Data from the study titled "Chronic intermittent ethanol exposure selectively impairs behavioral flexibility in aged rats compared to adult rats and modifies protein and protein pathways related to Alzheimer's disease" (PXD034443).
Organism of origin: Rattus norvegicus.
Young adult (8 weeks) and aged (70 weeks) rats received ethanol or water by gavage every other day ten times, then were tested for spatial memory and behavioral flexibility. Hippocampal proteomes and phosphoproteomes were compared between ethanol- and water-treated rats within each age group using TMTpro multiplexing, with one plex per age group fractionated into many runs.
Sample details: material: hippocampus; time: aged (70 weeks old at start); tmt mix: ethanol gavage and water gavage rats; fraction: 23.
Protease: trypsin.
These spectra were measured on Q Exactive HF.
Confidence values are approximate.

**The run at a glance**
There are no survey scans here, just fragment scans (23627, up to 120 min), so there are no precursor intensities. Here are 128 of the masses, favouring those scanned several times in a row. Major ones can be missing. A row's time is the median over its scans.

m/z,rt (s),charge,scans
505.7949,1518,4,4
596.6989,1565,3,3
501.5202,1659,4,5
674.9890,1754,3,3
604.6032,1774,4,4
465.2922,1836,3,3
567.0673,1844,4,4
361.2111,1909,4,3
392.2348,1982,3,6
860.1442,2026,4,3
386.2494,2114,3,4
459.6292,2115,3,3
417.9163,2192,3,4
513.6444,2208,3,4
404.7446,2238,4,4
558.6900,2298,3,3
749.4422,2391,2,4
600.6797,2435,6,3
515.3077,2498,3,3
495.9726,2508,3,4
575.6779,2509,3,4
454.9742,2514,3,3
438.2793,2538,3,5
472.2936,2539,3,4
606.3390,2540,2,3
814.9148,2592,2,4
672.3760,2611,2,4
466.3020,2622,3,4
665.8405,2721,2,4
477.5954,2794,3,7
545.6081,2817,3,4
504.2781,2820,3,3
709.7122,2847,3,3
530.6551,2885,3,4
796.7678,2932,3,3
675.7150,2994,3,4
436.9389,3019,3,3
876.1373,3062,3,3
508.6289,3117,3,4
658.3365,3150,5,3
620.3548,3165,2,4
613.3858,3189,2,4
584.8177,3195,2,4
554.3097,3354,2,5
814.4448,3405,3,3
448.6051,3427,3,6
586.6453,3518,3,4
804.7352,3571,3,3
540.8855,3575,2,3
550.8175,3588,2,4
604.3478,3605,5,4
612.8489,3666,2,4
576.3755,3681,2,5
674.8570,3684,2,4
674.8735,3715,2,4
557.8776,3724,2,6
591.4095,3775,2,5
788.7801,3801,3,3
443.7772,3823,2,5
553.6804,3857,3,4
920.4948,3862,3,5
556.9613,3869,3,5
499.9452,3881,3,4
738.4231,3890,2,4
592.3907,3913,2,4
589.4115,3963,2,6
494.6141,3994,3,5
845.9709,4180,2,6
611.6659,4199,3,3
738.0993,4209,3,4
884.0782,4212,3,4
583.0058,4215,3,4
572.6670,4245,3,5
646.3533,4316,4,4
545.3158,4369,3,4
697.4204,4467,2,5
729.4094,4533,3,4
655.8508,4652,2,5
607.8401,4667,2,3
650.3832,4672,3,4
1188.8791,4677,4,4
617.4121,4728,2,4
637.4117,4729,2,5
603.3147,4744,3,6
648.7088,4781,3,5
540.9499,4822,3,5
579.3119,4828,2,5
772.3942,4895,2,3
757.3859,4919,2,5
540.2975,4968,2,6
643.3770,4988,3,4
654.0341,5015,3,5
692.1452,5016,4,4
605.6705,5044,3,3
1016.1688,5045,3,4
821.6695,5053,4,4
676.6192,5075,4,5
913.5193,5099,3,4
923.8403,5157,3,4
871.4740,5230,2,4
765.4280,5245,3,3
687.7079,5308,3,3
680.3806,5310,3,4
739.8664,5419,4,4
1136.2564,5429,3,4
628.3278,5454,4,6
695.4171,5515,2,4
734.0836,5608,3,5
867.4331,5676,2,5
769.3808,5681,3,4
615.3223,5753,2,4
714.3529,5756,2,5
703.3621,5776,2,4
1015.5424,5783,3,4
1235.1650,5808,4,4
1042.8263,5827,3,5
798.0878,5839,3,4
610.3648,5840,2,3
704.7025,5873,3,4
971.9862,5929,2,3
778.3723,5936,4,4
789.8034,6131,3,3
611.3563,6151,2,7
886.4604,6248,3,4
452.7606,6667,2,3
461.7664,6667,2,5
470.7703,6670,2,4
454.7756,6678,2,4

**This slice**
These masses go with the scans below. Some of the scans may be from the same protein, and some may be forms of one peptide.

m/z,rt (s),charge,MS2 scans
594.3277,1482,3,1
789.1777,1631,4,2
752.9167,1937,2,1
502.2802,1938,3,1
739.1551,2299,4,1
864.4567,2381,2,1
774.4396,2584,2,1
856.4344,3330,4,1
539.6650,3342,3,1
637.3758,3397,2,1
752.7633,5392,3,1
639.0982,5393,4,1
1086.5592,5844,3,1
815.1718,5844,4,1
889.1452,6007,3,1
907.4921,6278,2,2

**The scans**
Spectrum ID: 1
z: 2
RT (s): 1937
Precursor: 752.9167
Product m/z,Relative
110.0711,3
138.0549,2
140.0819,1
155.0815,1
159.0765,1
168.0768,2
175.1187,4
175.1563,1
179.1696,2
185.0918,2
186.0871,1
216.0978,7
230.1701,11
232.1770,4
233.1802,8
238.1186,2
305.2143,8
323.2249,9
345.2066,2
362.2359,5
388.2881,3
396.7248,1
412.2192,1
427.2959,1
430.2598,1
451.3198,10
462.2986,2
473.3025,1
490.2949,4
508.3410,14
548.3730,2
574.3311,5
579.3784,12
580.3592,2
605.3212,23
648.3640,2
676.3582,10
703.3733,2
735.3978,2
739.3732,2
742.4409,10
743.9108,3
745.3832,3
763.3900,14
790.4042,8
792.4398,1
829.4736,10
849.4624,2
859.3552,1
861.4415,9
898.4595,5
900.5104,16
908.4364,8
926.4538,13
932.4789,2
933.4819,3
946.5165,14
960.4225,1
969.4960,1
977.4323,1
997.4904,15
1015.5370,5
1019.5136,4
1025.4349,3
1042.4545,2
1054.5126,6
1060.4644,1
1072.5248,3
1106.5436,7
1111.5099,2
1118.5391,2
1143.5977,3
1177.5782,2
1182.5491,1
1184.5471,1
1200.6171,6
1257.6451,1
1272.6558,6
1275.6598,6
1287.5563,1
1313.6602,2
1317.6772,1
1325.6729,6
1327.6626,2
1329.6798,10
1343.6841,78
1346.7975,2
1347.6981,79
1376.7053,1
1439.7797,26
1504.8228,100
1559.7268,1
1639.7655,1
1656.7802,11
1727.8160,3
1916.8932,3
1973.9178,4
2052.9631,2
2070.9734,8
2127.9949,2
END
Proposed peptide: [+304.2071]-GQDASYAGK[+304.2071], 0.99
Source protein: Neuronal tyrosine-phosphorylated phosphoinositide-3-kinase adaptor 2 (Nyap2, A0A8I5ZK71)
Identified fragments: 305.2143 is cleaved tag, 362.2359 is b1+, 451.3198 is y1+, 462.2986 is a2+, 490.2949 is b2+, 508.3410 is y2+, 579.3784 is y3+, 605.3212 is b3+, 648.3640 is a4+, 676.3582 is b4+, 735.3978 is a5+, 742.4409 is y4+, 743.9108 is precursor-H2O++, 745.3832 is b5-H2O+, 763.3900 is b5+, 829.4736 is y5+, 898.4595 is a6+, 900.5104 is y6+, 908.4364 is b6-H2O+, 926.4538 is b6+, 969.4960 is a7+, 997.4904 is b7+, 1015.5370 is y7+, 1054.5126 is b8+, 1143.5977 is y8+, 1504.8228 is precursor+

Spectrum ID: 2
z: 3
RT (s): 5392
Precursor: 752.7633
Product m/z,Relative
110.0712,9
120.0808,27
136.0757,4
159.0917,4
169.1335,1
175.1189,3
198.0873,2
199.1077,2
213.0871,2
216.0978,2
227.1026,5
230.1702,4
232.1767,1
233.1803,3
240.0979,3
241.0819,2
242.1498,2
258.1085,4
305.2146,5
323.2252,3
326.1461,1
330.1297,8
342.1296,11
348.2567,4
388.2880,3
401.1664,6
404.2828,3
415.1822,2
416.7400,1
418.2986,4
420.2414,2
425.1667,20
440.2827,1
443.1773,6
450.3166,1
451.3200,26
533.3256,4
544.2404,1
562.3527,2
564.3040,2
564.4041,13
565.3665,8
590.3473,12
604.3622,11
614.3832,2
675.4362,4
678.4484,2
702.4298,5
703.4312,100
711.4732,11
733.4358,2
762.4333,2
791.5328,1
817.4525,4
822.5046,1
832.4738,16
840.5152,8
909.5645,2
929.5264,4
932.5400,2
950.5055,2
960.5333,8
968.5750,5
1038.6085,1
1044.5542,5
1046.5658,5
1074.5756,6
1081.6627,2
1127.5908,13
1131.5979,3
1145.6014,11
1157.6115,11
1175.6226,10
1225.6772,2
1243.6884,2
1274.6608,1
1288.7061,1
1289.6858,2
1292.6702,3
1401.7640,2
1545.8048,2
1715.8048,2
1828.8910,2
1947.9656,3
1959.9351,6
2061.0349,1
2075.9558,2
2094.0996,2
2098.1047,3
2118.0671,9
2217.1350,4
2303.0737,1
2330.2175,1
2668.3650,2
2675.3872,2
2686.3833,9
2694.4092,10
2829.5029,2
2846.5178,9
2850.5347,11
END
Proposed peptide: [+304.2071]-VEAVEQNTLQEFLK[+304.2071], 0.99
Source protein: SH3 domain-binding glutamic acid-rich-like protein 3 (Sh3bgrl3, B2RZ27)
Identified fragments: 120.0808 is imm(F), 198.0873 is NT-H2O internal, 216.0978 is NT internal, 240.0979 is EQ-H2O internal, 242.1498 is LQ internal, 258.1085 is EQ internal, 305.2146 is cleaved tag, 404.2828 is b1+, 451.3200 is y1+, 533.3256 is b2+, 564.4041 is y2+, 604.3622 is b3+, 675.4362 is a4+, 703.4312 is b4+, 711.4732 is y3+, 822.5046 is y4-H2O+, 832.4738 is b5+, 840.5152 is y4+, 932.5400 is a6+, 960.5333 is b6+, 968.5750 is y5+, 1074.5756 is b7+, 1081.6627 is y6+, 1157.6115 is b8-H2O+, 1175.6226 is b8+, 1288.7061 is b9+, 1545.8048 is b11+

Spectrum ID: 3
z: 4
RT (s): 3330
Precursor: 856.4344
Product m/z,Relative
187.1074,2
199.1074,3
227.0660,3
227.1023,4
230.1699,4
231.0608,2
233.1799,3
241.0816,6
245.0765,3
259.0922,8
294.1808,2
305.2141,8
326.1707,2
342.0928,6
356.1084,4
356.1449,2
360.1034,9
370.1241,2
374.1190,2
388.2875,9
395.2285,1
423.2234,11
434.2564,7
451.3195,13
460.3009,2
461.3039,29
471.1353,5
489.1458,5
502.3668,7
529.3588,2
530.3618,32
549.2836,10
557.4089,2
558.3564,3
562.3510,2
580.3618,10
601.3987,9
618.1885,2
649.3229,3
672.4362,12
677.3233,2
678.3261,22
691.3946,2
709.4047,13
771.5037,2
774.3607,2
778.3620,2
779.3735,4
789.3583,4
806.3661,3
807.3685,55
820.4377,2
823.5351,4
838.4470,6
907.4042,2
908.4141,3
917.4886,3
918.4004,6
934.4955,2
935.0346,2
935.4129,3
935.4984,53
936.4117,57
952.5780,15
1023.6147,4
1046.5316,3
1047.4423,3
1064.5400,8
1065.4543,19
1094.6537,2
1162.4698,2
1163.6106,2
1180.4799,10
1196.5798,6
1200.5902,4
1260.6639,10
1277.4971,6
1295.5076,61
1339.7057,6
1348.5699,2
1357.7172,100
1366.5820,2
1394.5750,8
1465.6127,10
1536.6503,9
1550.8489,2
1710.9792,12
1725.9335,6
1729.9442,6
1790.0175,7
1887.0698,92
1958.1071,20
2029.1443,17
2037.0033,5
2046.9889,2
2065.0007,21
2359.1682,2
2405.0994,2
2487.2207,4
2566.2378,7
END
Proposed peptide: [+304.2071]-EDEEEEDDVAAPK[+304.2071]PPVEPEEEK[+304.2071], 0.99
Source protein: Cytoplasmic dynein 1 intermediate chain 2 (Dync1i2, Q62871)
Identified fragments: 199.1074 is EP-CO internal, 227.0660 is DE-H2O internal, 227.1023 is EP internal, 231.0608 is DD internal, 241.0816 is EE-H2O internal, 245.0765 is DE internal, 259.0922 is EE internal, 294.1808 is PPV internal, 305.2141 is cleaved tag, 326.1707 is PVE internal, 342.0928 is EDD-H2O internal, 356.1084 is DEE-H2O internal, 356.1449 is EPE internal, 360.1034 is EDD internal, 374.1190 is DEE internal, 423.2234 is PPVE internal, 434.2564 is b1+, 451.3195 is y1+, 489.1458 is EEDD internal, 502.3668 is PK[+304.2071]-CO internal, 530.3618 is PK[+304.2071] internal, 549.2836 is b2+, 562.3510 is y2-H2O+, 580.3618 is y2+, 601.3987 is APK[+304.2071] internal, 649.3229 is PPVEPE internal, 672.4362 is AAPK[+304.2071] internal, 678.3261 is b3+, 691.3946 is y3-H2O+, 709.4047 is y3+, 779.3735 is a4+, 789.3583 is b4-H2O+, 807.3685 is b4+, 820.4377 is y4-H2O+, 823.5351 is PK[+304.2071]PPV internal, 838.4470 is y4+, 908.4141 is a5+, 917.4886 is y5-H2O+, 918.4004 is b5-H2O+, 935.0346 is y11-H2O++, 935.4984 is y5+, 936.4117 is b5+, 952.5780 is PK[+304.2071]PPVE internal, 1046.5316 is y6-H2O+, 1047.4423 is b6-H2O+, 1064.5400 is y6+, 1065.4543 is b6+, 1162.4698 is b7-H2O+, 1163.6106 is y7+, 1180.4799 is b7+, 1260.6639 is y8+, 1277.4971 is b8-H2O+, 1295.5076 is b8+, 1339.7057 is y9-H2O+, 1357.7172 is y9+, 1366.5820 is a9+, 1394.5750 is b9+, 1465.6127 is b10+, 1536.6503 is b11+, 1790.0175 is y10+, 1887.0698 is y11+, 1958.1071 is y12+, 2029.1443 is y13+, 2359.1682 is b16+

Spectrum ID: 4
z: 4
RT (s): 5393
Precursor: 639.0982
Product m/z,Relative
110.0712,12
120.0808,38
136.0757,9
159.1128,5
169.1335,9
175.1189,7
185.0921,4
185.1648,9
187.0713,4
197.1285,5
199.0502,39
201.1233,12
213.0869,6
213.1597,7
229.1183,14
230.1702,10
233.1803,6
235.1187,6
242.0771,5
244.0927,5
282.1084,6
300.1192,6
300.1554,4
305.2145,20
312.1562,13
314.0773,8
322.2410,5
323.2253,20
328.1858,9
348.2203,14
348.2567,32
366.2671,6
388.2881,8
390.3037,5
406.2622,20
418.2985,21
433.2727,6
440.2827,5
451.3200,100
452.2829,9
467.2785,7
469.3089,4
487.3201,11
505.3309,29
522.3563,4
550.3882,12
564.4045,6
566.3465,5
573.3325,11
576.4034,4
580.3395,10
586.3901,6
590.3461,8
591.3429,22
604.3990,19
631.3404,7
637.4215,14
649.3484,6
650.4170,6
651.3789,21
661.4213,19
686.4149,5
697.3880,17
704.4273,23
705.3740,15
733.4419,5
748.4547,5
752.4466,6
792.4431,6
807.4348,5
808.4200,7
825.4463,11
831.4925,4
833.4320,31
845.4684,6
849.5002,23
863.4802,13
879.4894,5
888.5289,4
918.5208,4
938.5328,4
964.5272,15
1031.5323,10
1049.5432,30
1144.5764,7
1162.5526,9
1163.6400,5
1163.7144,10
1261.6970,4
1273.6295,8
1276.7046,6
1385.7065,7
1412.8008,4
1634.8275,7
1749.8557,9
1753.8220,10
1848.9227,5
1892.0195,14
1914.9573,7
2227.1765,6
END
Proposed peptide: [+304.2071]-TPSDQPVDIGTSLIQDMK[+304.2071], 0.98
Source protein: Leucine zipper like post translational regulator 1 (Lztr1, A0ABZ3NNP9)
Identified fragments: 282.1084 is PSD-H2O internal, 300.1192 is PSD internal, 305.2145 is cleaved tag, 312.1562 is PVD internal, 328.1858 is VDI internal, 406.2622 is b1+, 451.3200 is y1+, 590.3461 is b3+, 697.3880 is y3+, 705.3740 is b4+, 807.4348 is y4-H2O+, 808.4200 is y4-NH3+, 825.4463 is y4+, 833.4320 is b5+, 938.5328 is y5+, 1144.5764 is b8+

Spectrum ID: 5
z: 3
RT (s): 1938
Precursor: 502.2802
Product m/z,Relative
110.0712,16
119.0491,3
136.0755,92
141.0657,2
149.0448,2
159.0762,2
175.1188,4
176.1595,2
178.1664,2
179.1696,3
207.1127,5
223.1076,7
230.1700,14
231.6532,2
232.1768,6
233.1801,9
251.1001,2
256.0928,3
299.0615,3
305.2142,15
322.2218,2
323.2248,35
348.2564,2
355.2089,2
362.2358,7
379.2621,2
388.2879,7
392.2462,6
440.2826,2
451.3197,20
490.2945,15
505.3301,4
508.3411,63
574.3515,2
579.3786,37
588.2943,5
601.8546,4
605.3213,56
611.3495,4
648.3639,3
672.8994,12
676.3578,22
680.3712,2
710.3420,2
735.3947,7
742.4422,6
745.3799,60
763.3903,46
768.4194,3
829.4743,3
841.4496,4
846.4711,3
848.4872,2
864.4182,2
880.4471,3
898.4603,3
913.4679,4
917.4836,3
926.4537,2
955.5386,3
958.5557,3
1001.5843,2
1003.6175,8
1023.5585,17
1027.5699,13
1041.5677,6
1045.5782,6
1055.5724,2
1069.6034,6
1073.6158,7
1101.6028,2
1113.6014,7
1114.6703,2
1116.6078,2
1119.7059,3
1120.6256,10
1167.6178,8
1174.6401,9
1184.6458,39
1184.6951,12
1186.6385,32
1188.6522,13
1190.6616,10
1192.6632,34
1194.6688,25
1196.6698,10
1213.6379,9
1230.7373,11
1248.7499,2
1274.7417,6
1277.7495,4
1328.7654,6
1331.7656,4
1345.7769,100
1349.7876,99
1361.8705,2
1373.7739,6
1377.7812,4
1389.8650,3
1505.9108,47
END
Same neutral mass as scan 1, in a different charge state and at about the same time. The peaks in common include scan 1's b4+, b5+, b6+, y1+, y2+, y3+, y4+ and y5+.
Proposed peptide: [+304.2071]-GQDASYAGK[+304.2071], 0.99
Source protein: Neuronal tyrosine-phosphorylated phosphoinositide-3-kinase adaptor 2 (Nyap2, A0A8I5ZK71)
Identified fragments: 136.0755 is imm(Y), 305.2142 is cleaved tag, 362.2358 is b1+, 451.3197 is y1+, 490.2945 is b2+, 508.3411 is y2+, 579.3786 is y3+, 588.2943 is b3-NH3+, 605.3213 is b3+, 648.3639 is a4+, 676.3578 is b4+, 735.3947 is a5+, 742.4422 is y4+, 745.3799 is b5-H2O+, 763.3903 is b5+, 829.4743 is y5+, 898.4603 is a6+, 926.4537 is b6+

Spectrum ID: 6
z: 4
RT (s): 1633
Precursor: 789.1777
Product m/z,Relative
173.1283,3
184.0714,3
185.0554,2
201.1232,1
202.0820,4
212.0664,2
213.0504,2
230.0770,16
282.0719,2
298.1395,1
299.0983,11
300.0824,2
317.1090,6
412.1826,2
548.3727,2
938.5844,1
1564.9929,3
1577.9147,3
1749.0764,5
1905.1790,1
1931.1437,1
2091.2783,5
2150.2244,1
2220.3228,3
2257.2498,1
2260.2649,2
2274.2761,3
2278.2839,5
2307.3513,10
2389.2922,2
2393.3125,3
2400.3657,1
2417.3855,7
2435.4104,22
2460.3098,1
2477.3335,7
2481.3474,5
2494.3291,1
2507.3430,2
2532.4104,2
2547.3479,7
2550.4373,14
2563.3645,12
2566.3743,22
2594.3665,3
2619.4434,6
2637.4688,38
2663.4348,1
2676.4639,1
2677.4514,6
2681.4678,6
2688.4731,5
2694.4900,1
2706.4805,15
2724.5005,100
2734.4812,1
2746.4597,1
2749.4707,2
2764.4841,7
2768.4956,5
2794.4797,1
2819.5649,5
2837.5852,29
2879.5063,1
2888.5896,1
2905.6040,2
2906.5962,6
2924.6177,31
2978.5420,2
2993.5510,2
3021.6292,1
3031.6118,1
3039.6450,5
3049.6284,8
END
Proposed peptide: NDSLSSDQSESVRPSPPK[+304.2071]PHRPK[+304.2071], 0.99
Source protein: Regulating synaptic membrane exocytosis protein 1 (Rims1, Q9JIR4)
Identified fragments: 173.1283 is SL-CO internal, 201.1232 is SL internal, 202.0820 is a2+, 212.0664 is b2-H2O+, 213.0504 is b2-NH3+, 230.0770 is b2+, 299.0983 is b3-H2O+, 300.0824 is b3-NH3+, 317.1090 is b3+, 412.1826 is b4-H2O+, 548.3727 is y2+, 938.5844 is y5+, 1564.9929 is y8+, 1749.0764 is y10+, 1905.1790 is y11+, 2091.2783 is y13+, 2220.3228 is y14+, 2307.3513 is y15+, 2417.3855 is y16-H2O+, 2435.4104 is y16+, 2532.4104 is y17-H2O+, 2550.4373 is y17+, 2619.4434 is y18-H2O+, 2637.4688 is y18+, 2706.4805 is y19-H2O+, 2724.5005 is y19+, 2819.5649 is y20-H2O+, 2837.5852 is y20+, 2906.5962 is y21-H2O+, 2924.6177 is y21+, 3021.6292 is y22-H2O+, 3039.6450 is y22+

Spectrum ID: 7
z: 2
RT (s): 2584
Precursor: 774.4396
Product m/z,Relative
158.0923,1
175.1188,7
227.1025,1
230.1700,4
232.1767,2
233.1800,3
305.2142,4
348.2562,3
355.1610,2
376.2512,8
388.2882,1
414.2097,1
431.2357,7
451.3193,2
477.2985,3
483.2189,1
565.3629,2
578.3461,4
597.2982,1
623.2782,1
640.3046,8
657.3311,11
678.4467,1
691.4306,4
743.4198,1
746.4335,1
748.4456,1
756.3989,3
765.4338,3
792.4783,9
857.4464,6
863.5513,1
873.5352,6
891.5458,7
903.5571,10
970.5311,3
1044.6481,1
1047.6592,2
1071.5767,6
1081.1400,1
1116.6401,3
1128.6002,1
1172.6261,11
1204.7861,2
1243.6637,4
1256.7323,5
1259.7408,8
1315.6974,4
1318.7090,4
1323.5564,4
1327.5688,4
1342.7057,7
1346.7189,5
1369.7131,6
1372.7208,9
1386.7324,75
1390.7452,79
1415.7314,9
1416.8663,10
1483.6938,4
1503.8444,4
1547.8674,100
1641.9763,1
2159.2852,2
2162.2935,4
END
Proposed peptide: [+304.2071]-ATTLTVPEQQR, 0.99
Source protein: Regulating synaptic membrane exocytosis protein 1 (Rims1, Q9JIR4)
Identified fragments: 158.0923 is y1-NH3+, 175.1188 is y1+, 305.2142 is cleaved tag, 348.2562 is a1+, 355.1610 is PEQ internal, 376.2512 is b1+, 414.2097 is y3-NH3+, 431.2357 is y3+, 477.2985 is b2+, 483.2189 is PEQQ internal, 578.3461 is b3+, 640.3046 is y5-NH3+, 657.3311 is y5+, 691.4306 is b4+, 756.3989 is y6+, 765.4338 is precursor-H2O++, 792.4783 is b5+, 857.4464 is y7+, 863.5513 is a6+, 873.5352 is b6-H2O+, 891.5458 is b6+, 970.5311 is y8+, 1071.5767 is y9+, 1172.6261 is y10+, 1547.8674 is precursor+

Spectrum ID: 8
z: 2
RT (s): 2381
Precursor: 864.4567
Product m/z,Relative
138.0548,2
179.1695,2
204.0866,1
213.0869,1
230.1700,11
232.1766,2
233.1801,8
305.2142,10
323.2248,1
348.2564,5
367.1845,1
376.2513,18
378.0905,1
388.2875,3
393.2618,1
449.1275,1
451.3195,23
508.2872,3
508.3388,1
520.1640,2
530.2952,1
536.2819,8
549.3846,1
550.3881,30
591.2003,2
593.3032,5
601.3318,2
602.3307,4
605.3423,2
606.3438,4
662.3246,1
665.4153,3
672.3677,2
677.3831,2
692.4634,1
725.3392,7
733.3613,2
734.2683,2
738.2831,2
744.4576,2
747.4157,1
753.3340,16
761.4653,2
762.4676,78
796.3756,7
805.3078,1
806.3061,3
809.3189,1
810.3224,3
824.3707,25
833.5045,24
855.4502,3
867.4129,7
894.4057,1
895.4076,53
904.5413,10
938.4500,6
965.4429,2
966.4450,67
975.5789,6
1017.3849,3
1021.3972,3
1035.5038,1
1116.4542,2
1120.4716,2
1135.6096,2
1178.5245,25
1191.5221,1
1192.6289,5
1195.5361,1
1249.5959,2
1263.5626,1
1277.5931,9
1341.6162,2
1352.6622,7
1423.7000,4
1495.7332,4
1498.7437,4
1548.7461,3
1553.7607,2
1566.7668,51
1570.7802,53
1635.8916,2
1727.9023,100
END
Proposed peptide: [+304.2071]-AC[+57.0215]GC[+57.0215]AAAPDVK[+304.2071], 0.99
Source protein: Tenascin (Tnc, A0A8I6ARC1)
Identified fragments: 213.0869 is PD internal, 305.2142 is cleaved tag, 348.2564 is a1+, 376.2513 is b1+, 378.0905 is C[+57.0215]GC[+57.0215] internal, 449.1275 is C[+57.0215]GC[+57.0215]A internal, 451.3195 is y1+, 508.2872 is a2+, 536.2819 is b2+, 550.3881 is y2+, 593.3032 is b3+, 665.4153 is y3+, 725.3392 is a4+, 744.4576 is y4-H2O+, 753.3340 is b4+, 762.4676 is y4+, 796.3756 is a5+, 824.3707 is b5+, 833.5045 is y5+, 855.4502 is precursor-H2O++, 867.4129 is a6+, 895.4076 is b6+, 904.5413 is y6+, 938.4500 is a7+, 966.4450 is b7+, 975.5789 is y7+, 1135.6096 is y8+, 1178.5245 is b9+, 1192.6289 is y9+, 1249.5959 is a10+, 1277.5931 is b10+, 1352.6622 is y10+, 1727.9023 is precursor+

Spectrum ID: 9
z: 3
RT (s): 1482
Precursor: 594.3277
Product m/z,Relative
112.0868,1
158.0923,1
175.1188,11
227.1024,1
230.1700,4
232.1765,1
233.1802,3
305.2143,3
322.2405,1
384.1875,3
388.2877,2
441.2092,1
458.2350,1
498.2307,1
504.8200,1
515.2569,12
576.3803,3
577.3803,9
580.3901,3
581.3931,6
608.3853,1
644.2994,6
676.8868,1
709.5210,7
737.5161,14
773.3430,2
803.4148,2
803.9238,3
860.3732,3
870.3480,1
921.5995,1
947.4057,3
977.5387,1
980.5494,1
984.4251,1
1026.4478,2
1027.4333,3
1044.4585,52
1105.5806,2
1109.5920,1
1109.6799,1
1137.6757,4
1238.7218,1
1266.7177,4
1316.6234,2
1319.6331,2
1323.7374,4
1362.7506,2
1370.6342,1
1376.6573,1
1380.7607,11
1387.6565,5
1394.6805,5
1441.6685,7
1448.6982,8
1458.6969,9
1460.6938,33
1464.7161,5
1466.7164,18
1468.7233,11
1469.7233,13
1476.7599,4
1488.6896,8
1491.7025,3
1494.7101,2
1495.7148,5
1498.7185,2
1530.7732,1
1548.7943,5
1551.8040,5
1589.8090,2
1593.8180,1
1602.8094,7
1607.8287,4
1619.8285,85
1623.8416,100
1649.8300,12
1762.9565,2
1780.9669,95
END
Proposed peptide: [+304.2071]-K[+304.2071]PSSEEGGPER, 0.99
Source protein: Regulating synaptic membrane exocytosis protein 1 (Rims1, Q9JIR4)
Identified fragments: 112.0868 is imm(R-NH3), 158.0923 is y1-NH3+, 175.1188 is y1+, 305.2143 is cleaved tag, 384.1875 is y3-NH3+, 441.2092 is y4-NH3+, 458.2350 is y4+, 498.2307 is y5-NH3+, 504.8200 is b4++, 515.2569 is y5+, 644.2994 is y6+, 709.5210 is a1+, 737.5161 is b1+, 773.3430 is y7+, 803.9238 is b10++, 860.3732 is y8+, 921.5995 is b3+, 947.4057 is y9+, 1026.4478 is y10-H2O+, 1027.4333 is y10-NH3+, 1044.4585 is y10+, 1109.6799 is a5+, 1137.6757 is b5+, 1238.7218 is a6+, 1266.7177 is b6+, 1323.7374 is b7+, 1362.7506 is b8-H2O+, 1380.7607 is b8+, 1780.9669 is precursor+

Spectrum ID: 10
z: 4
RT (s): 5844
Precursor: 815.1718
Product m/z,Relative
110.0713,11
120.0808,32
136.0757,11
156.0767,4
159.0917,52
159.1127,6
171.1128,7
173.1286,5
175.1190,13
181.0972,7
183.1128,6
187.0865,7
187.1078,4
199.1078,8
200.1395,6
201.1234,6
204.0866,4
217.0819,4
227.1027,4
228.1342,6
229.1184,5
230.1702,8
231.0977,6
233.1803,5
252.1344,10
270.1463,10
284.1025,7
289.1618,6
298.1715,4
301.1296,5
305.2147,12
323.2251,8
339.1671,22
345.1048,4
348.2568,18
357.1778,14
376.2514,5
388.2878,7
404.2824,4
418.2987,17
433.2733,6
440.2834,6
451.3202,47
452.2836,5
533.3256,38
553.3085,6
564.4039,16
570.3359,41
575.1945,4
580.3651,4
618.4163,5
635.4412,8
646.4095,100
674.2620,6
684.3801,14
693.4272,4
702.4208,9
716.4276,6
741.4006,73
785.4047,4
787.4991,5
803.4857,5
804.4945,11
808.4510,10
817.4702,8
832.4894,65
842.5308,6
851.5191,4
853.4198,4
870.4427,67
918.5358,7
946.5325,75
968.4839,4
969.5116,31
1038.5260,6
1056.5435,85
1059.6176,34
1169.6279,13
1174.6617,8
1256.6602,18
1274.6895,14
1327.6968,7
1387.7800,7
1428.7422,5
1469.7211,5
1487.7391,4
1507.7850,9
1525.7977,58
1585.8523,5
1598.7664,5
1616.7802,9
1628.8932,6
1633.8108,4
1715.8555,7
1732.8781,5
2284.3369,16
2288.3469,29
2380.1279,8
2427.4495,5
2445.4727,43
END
Proposed peptide: [+304.2071]-LDLWNLN[+0.9840]NDTEVPTASISVEGNPALNR, 0.70; else [+304.2071]-LDLWNLNN[+0.9840]DTEVPTASISVEGNPALNR, 0.30
Source protein: Cytoplasmic dynein 1 intermediate chain 2 (Dync1i2, Q62871)
Identified fragments under the best match: 159.0917 is imm(W), 159.1127 is SV-CO internal, 171.1128 is PT-CO internal, 173.1286 is SI-CO internal, 175.1190 is y1+, 181.0972 is PT-H2O internal, 183.1128 is SI-H2O internal, 187.1078 is SV internal, 199.1078 is PT internal, 200.1395 is NL-CO internal, 201.1234 is SI internal, 217.0819 is DT internal, 228.1342 is NL internal, 229.1184 is DL internal, 231.0977 is TE internal, 252.1344 is PTA-H2O internal, 270.1463 is PTA internal, 289.1618 is y2+, 301.1296 is WN internal, 305.2147 is cleaved tag, 345.1048 is N[+0.9840]ND internal, 357.1778 is PTAS internal, 418.2987 is b1+, 533.3256 is b2+, 553.3085 is y5-NH3+, 570.3359 is y5+, 618.4163 is a3+, 646.4095 is b3+, 684.3801 is y6+, 741.4006 is y7+, 804.4945 is a4+, 832.4894 is b4+, 853.4198 is y8-NH3+, 870.4427 is y8+, 918.5358 is a5+, 946.5325 is b5+, 969.5116 is y9+, 1038.5260 is y10-H2O+, 1056.5435 is y10+, 1059.6176 is b6+, 1169.6279 is y11+, 1256.6602 is y12+, 1327.6968 is y13+, 1428.7422 is y14+, 1487.7391 is b10-NH3+, 1507.7850 is y15-H2O+, 1525.7977 is y15+, 1616.7802 is b11-NH3+, 1633.8108 is b11+, 1715.8555 is b12-NH3+, 1732.8781 is b12+

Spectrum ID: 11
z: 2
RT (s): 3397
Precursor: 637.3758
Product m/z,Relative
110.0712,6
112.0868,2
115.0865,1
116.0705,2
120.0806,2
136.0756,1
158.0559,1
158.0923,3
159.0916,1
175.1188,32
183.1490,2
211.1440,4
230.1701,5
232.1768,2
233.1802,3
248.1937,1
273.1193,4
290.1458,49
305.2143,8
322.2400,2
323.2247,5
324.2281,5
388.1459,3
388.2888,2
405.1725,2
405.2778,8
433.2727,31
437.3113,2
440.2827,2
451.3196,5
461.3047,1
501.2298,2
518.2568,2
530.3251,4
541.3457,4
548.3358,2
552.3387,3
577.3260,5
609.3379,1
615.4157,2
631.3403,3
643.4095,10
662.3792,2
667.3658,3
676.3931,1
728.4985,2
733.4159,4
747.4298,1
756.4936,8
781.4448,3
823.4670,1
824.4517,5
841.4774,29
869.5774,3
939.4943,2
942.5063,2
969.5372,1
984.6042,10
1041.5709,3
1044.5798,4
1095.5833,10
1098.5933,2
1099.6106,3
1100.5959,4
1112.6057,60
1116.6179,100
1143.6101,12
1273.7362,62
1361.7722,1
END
Proposed peptide: [+304.2071]-QPLLLDDR, 0.99
Source protein: Neogenin (Neo1, P97603)
Identified fragments: 112.0868 is imm(R-NH3), 158.0923 is y1-NH3+, 175.1188 is y1+, 273.1193 is y2-NH3+, 290.1458 is y2+, 305.2143 is cleaved tag, 324.2281 is PLL internal, 388.1459 is y3-NH3+, 405.1725 is y3+, 405.2778 is a1+, 433.2727 is b1+, 437.3113 is PLLL internal, 501.2298 is y4-NH3+, 518.2568 is y4+, 530.3251 is b2+, 552.3387 is PLLLD internal, 615.4157 is a3+, 631.3403 is y5+, 643.4095 is b3+, 667.3658 is PLLLDD internal, 728.4985 is a4+, 756.4936 is b4+, 823.4670 is y7-H2O+, 824.4517 is y7-NH3+, 841.4774 is y7+, 869.5774 is b5+, 984.6042 is b6+, 1273.7362 is precursor+

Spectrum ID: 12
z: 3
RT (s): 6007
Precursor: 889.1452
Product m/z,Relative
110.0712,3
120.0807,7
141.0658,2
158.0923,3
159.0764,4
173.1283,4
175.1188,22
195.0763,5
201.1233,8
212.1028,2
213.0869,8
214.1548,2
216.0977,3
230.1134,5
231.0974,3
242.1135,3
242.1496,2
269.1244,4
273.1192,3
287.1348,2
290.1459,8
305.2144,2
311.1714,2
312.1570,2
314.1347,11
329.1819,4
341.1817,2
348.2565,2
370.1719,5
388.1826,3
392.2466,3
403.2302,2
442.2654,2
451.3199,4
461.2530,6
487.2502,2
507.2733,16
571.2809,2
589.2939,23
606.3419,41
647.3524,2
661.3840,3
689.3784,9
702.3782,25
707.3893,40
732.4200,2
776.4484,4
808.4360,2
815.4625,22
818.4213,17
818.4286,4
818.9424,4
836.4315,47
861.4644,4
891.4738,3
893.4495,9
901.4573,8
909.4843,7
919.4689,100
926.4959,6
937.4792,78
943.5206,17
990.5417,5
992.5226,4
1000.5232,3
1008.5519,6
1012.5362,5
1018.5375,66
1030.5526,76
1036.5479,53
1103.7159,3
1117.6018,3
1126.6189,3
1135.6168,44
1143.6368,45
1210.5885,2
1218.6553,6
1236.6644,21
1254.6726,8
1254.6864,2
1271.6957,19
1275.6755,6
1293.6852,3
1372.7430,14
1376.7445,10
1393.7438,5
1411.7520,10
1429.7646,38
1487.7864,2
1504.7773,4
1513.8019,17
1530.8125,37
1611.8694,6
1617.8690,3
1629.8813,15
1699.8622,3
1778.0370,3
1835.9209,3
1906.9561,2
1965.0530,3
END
Proposed peptide: [+304.2071]-SDVTETVVTGTQLSQLIEGLDR, 0.99
Source protein: Neogenin (Neo1, P97603)
Identified fragments: 141.0658 is TG-H2O internal, 158.0923 is y1-NH3+, 159.0764 is TG internal, 173.1283 is VT-CO internal, 175.1188 is y1+, 201.1233 is VT internal, 212.1028 is TQ-H2O internal, 213.0869 is TE-H2O internal, 214.1548 is QL-CO internal, 216.0977 is SQ internal, 230.1134 is TQ internal, 231.0974 is TE internal, 242.1496 is QL internal, 269.1244 is GTQ-H2O internal, 273.1192 is y2-NH3+, 287.1348 is GTQ internal, 290.1459 is y2+, 305.2144 is cleaved tag, 311.1714 is QLS-H2O internal, 329.1819 is QLS internal, 388.1826 is TGTQ internal, 392.2466 is b1+, 403.2302 is y3+, 442.2654 is LSQL internal, 507.2733 is b2+, 571.2809 is y5-H2O+, 589.2939 is y5+, 606.3419 is b3+, 689.3784 is b4-H2O+, 702.3782 is y6+, 707.3893 is b4+, 808.4360 is a5+, 815.4625 is y7+, 818.4213 is b5-H2O+, 836.4315 is b5+, 909.4843 is a6+, 919.4689 is b6-H2O+, 926.4959 is y8-NH3+, 937.4792 is b6+, 943.5206 is y8+, 1008.5519 is a7+, 1012.5362 is y9-H2O+, 1018.5375 is b7-H2O+, 1030.5526 is y9+, 1036.5479 is b7+, 1117.6018 is b8-H2O+, 1126.6189 is y10-NH3+, 1135.6168 is b8+, 1143.6368 is y10+, 1218.6553 is b9-H2O+, 1236.6644 is b9+, 1254.6726 is y11-NH3+, 1271.6957 is y11+, 1275.6755 is b10-H2O+, 1293.6852 is b10+, 1372.7430 is y12+, 1411.7520 is y13-H2O+, 1429.7646 is y13+, 1504.7773 is b12-H2O+, 1530.8125 is y14+, 1611.8694 is y15-H2O+, 1617.8690 is b13-H2O+, 1629.8813 is y15+

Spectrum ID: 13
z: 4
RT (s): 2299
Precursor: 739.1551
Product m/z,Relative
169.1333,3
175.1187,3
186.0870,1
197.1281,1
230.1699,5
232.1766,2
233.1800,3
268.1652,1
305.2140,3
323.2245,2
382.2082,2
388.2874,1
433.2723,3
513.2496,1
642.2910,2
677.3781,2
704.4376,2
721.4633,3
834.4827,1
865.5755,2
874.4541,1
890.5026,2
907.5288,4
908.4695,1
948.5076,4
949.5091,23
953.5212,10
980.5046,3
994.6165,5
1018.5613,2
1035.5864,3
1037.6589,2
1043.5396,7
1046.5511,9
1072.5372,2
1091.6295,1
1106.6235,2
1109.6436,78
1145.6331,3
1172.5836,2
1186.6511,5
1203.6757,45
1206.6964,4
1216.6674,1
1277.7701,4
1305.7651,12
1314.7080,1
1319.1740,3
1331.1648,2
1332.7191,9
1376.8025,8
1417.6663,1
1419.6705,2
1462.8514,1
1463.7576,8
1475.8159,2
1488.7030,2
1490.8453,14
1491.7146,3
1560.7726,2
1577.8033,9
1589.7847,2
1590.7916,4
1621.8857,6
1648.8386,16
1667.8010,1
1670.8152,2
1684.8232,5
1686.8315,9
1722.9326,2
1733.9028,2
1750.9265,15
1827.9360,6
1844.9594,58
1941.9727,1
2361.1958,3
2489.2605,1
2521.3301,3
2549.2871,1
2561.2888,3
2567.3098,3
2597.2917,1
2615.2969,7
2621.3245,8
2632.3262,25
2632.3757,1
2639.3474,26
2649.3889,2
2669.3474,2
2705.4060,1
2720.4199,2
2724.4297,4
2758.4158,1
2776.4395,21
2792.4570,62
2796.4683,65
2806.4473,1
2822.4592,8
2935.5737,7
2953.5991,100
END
Proposed peptide: [+304.2071]-QK[+304.2071]EDPVANMEPAQGENK[+304.2071]R, 0.99
Source protein: Dynein axonemal assembly factor 10 (Dnaaf10, A0ABK0LB32)
Identified fragments: 169.1333 is PV-CO internal, 175.1187 is y1+, 186.0870 is AN internal, 197.1281 is PV internal, 268.1652 is PVA internal, 305.2140 is cleaved tag, 382.2082 is PVAN internal, 433.2723 is b1+, 513.2496 is PVANM internal, 642.2910 is PVANME internal, 677.3781 is K[+304.2071]ED internal, 704.4376 is y3-NH3+, 721.4633 is y3+, 865.5755 is b2+, 874.4541 is y13++, 890.5026 is y5-NH3+, 907.5288 is y5+, 980.5046 is y15++, 994.6165 is b3+, 1018.5613 is y6-NH3+, 1035.5864 is y6+, 1043.5396 is b14-H2O++, 1091.6295 is b4-H2O+, 1106.6235 is y7+, 1109.6436 is b4+, 1186.6511 is y8-NH3+, 1203.6757 is y8+, 1206.6964 is b5+, 1277.7701 is a6+, 1305.7651 is b6+, 1314.7080 is y9-H2O+, 1332.7191 is y9+, 1376.8025 is b7+, 1462.8514 is a8+, 1463.7576 is y10+, 1490.8453 is b8+, 1560.7726 is y11-NH3+, 1577.8033 is y11+, 1621.8857 is b9+, 1648.8386 is y12+, 1722.9326 is a10+, 1733.9028 is b10-NH3+, 1750.9265 is b10+, 1827.9360 is y14-NH3+, 1844.9594 is y14+, 1941.9727 is y15-H2O+, 2521.3301 is y17+, 2953.5991 is precursor+

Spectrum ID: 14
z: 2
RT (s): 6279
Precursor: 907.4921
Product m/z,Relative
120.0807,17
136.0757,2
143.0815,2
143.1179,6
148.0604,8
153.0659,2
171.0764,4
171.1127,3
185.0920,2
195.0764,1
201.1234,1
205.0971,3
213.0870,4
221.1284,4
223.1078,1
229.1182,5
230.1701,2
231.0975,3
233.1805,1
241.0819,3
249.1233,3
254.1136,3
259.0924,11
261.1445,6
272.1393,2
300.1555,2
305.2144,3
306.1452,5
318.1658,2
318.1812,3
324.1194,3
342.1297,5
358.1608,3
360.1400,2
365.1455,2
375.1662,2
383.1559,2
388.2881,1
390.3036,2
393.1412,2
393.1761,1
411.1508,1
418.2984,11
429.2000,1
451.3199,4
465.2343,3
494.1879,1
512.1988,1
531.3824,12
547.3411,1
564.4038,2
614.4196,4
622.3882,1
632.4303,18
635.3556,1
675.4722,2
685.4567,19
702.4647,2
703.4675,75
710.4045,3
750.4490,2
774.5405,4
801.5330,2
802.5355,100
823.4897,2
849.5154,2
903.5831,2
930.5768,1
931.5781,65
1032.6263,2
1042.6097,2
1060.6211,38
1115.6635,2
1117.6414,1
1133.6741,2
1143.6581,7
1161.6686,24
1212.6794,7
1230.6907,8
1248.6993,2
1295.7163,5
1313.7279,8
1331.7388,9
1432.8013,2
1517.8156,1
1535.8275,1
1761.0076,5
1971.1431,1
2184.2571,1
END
Proposed peptide: [+304.2071]-LLTAVEETSTFGLE, 0.99
Source protein: HECT-type E3 ubiquitin transferase (Hecw2, D4ADD3)
Identified fragments: 120.0807 is imm(F), 143.1179 is AV-CO internal, 148.0604 is y1+, 171.1127 is AV internal, 201.1234 is VE-CO internal, 205.0971 is FG internal, 213.0870 is ET-H2O internal, 221.1284 is TF-CO internal, 229.1182 is VE internal, 231.0975 is ET internal, 241.0819 is EE-H2O internal, 249.1233 is TF internal, 259.0924 is EE internal, 261.1445 is y2+, 300.1555 is y3-H2O+, 305.2144 is cleaved tag, 306.1452 is TFG internal, 318.1658 is y3+, 318.1812 is FGL internal, 342.1297 is EET-H2O internal, 358.1608 is VEE internal, 360.1400 is EET internal, 390.3036 is a1+, 393.1761 is STFG internal, 418.2984 is b1+, 429.2000 is AVEE internal, 465.2343 is y4+, 531.3824 is b2+, 614.4196 is b3-H2O+, 632.4303 is b3+, 675.4722 is a4+, 685.4567 is b4-H2O+, 703.4675 is b4+, 774.5405 is a5+, 802.5355 is b5+, 903.5831 is a6+, 931.5781 is b6+, 1032.6263 is a7+, 1042.6097 is b7-H2O+, 1060.6211 is b7+, 1133.6741 is a8+, 1143.6581 is b8-H2O+, 1161.6686 is b8+, 1230.6907 is b9-H2O+, 1248.6993 is b9+, 1331.7388 is b10-H2O+, 1535.8275 is b12-H2O+

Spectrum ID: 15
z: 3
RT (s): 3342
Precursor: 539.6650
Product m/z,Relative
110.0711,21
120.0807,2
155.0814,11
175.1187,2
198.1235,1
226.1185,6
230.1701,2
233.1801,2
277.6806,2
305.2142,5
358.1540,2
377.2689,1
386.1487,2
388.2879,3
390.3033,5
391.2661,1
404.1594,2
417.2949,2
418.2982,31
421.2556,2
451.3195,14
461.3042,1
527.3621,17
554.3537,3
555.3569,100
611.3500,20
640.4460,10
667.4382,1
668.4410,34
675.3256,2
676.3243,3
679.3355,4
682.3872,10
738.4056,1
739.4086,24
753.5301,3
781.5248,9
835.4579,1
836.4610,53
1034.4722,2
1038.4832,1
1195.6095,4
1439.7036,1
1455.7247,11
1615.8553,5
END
Proposed peptide: [+304.2071]-LHLLPGAC[+57.0215]K[+304.2071], 0.99
Source protein: Double C2-like domain-containing protein alpha (Doc2a, P70611)
Identified fragments: 110.0711 is imm(H), 155.0814 is PG internal, 226.1185 is PGA internal, 305.2142 is cleaved tag, 386.1487 is PGAC[+57.0215] internal, 390.3033 is a1+, 391.2661 is b4++, 418.2982 is b1+, 451.3195 is y1+, 527.3621 is a2+, 555.3569 is b2+, 611.3500 is y2+, 640.4460 is a3+, 668.4410 is b3+, 682.3872 is y3+, 739.4086 is y4+, 753.5301 is a4+, 781.5248 is b4+, 836.4610 is y5+

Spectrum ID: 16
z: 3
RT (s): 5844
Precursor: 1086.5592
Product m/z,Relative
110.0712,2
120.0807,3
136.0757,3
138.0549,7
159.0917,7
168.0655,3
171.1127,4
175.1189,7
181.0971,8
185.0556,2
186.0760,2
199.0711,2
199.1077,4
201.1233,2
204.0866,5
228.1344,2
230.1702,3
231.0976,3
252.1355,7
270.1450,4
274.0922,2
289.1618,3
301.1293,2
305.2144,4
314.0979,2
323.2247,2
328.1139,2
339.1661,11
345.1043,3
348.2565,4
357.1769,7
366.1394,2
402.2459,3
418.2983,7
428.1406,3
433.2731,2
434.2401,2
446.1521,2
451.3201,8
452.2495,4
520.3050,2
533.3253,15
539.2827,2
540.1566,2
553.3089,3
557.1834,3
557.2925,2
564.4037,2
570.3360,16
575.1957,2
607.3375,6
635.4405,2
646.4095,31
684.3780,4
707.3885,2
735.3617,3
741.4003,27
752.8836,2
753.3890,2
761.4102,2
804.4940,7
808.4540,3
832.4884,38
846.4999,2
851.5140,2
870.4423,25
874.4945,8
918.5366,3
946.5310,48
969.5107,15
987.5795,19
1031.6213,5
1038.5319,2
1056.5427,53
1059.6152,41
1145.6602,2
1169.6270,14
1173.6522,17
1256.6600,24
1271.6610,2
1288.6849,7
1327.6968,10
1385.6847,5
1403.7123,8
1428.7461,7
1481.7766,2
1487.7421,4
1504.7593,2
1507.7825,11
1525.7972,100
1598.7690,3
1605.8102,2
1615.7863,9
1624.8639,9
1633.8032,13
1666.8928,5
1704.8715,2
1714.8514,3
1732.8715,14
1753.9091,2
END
Proposed peptide: [+304.2071]-LDLWNLNN[+0.9840]DTEVPTASISVEGNPALNR, 0.98
Source protein: Cytoplasmic dynein 1 intermediate chain 2 (Dync1i2, Q62871)
Identified fragments: 159.0917 is imm(W), 171.1127 is PT-CO internal, 175.1189 is y1+, 181.0971 is PT-H2O internal, 199.1077 is PT internal, 201.1233 is SI internal, 228.1344 is NL internal, 231.0976 is TE internal, 252.1355 is PTA-H2O internal, 270.1450 is PTA internal, 289.1618 is y2+, 301.1293 is WN internal, 305.2144 is cleaved tag, 345.1043 is NN[+0.9840]D internal, 357.1769 is PTAS internal, 402.2459 is y3+, 418.2983 is b1+, 446.1521 is NN[+0.9840]DT internal, 533.3253 is b2+, 553.3089 is y5-NH3+, 557.2925 is PTASIS internal, 570.3360 is y5+, 646.4095 is b3+, 684.3780 is y6+, 741.4003 is y7+, 804.4940 is a4+, 832.4884 is b4+, 870.4423 is y8+, 918.5366 is a5+, 946.5310 is b5+, 969.5107 is y9+, 1031.6213 is a6+, 1038.5319 is y10-H2O+, 1056.5427 is y10+, 1059.6152 is b6+, 1145.6602 is a7+, 1169.6270 is y11+, 1173.6522 is b7+, 1256.6600 is y12+, 1271.6610 is b8-NH3+, 1288.6849 is b8+, 1327.6968 is y13+, 1403.7123 is b9+, 1428.7461 is y14+, 1487.7421 is b10-NH3+, 1504.7593 is b10+, 1507.7825 is y15-H2O+, 1525.7972 is y15+, 1605.8102 is a11+, 1615.7863 is b11-H2O+, 1624.8639 is y16+, 1633.8032 is b11+, 1704.8715 is a12+, 1714.8514 is b12-H2O+, 1732.8715 is b12+, 1753.9091 is y17+

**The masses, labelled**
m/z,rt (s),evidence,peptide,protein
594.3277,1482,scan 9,[+304.2071]-K[+304.2071]PSSEEGGPER,Rims1
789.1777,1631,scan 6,NDSLSSDQSESVRPSPPK[+304.2071]PHRPK[+304.2071],Rims1
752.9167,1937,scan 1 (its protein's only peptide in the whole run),[+304.2071]-GQDASYAGK[+304.2071],Nyap2 (rests on one peptide)
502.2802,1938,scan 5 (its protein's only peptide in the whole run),[+304.2071]-GQDASYAGK[+304.2071],Nyap2 (rests on one peptide)
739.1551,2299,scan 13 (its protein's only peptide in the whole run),[+304.2071]-QK[+304.2071]EDPVANMEPAQGENK[+304.2071]R,Dnaaf10 (rests on one peptide)
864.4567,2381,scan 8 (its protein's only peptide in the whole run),[+304.2071]-AC[+57.0215]GC[+57.0215]AAAPDVK[+304.2071],Tnc (rests on one peptide)
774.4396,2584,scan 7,[+304.2071]-ATTLTVPEQQR,Rims1
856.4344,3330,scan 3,[+304.2071]-EDEEEEDDVAAPK[+304.2071]PPVEPEEEK[+304.2071],Dync1i2
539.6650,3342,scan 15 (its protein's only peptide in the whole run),[+304.2071]-LHLLPGAC[+57.0215]K[+304.2071],Doc2a (rests on one peptide)
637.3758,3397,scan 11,[+304.2071]-QPLLLDDR,Neo1
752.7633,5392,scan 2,[+304.2071]-VEAVEQNTLQEFLK[+304.2071],Sh3bgrl3
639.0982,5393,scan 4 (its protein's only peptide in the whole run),[+304.2071]-TPSDQPVDIGTSLIQDMK[+304.2071],Lztr1 (rests on one peptide)
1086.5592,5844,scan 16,[+304.2071]-LDLWNLNN[+0.9840]DTEVPTASISVEGNPALNR,Dync1i2
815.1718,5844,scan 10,[+304.2071]-LDLWNLN[+0.9840]NDTEVPTASISVEGNPALNR (site uncertain),Dync1i2
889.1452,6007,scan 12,[+304.2071]-SDVTETVVTGTQLSQLIEGLDR,Neo1
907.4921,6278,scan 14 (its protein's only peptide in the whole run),[+304.2071]-LLTAVEETSTFGLE,Hecw2 (rests on one peptide)

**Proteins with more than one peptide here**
- Scans 3, 10 and 16: 2 peptides of Cytoplasmic dynein 1 intermediate chain 2 (Dync1i2, Q62871). These scans cover residues 170-191 and 549-575 of its 638 residues.
- Scans 6, 7 and 9: 3 peptides of Regulating synaptic membrane exocytosis protein 1 (Rims1, Q9JIR4). These scans cover residues 93-103, 512-534 and 949-959 of its 1615 residues.
- Scans 11 and 12: 2 peptides of Neogenin (Neo1, P97603). These scans cover residues 159-166 and 649-670 of its 1377 residues.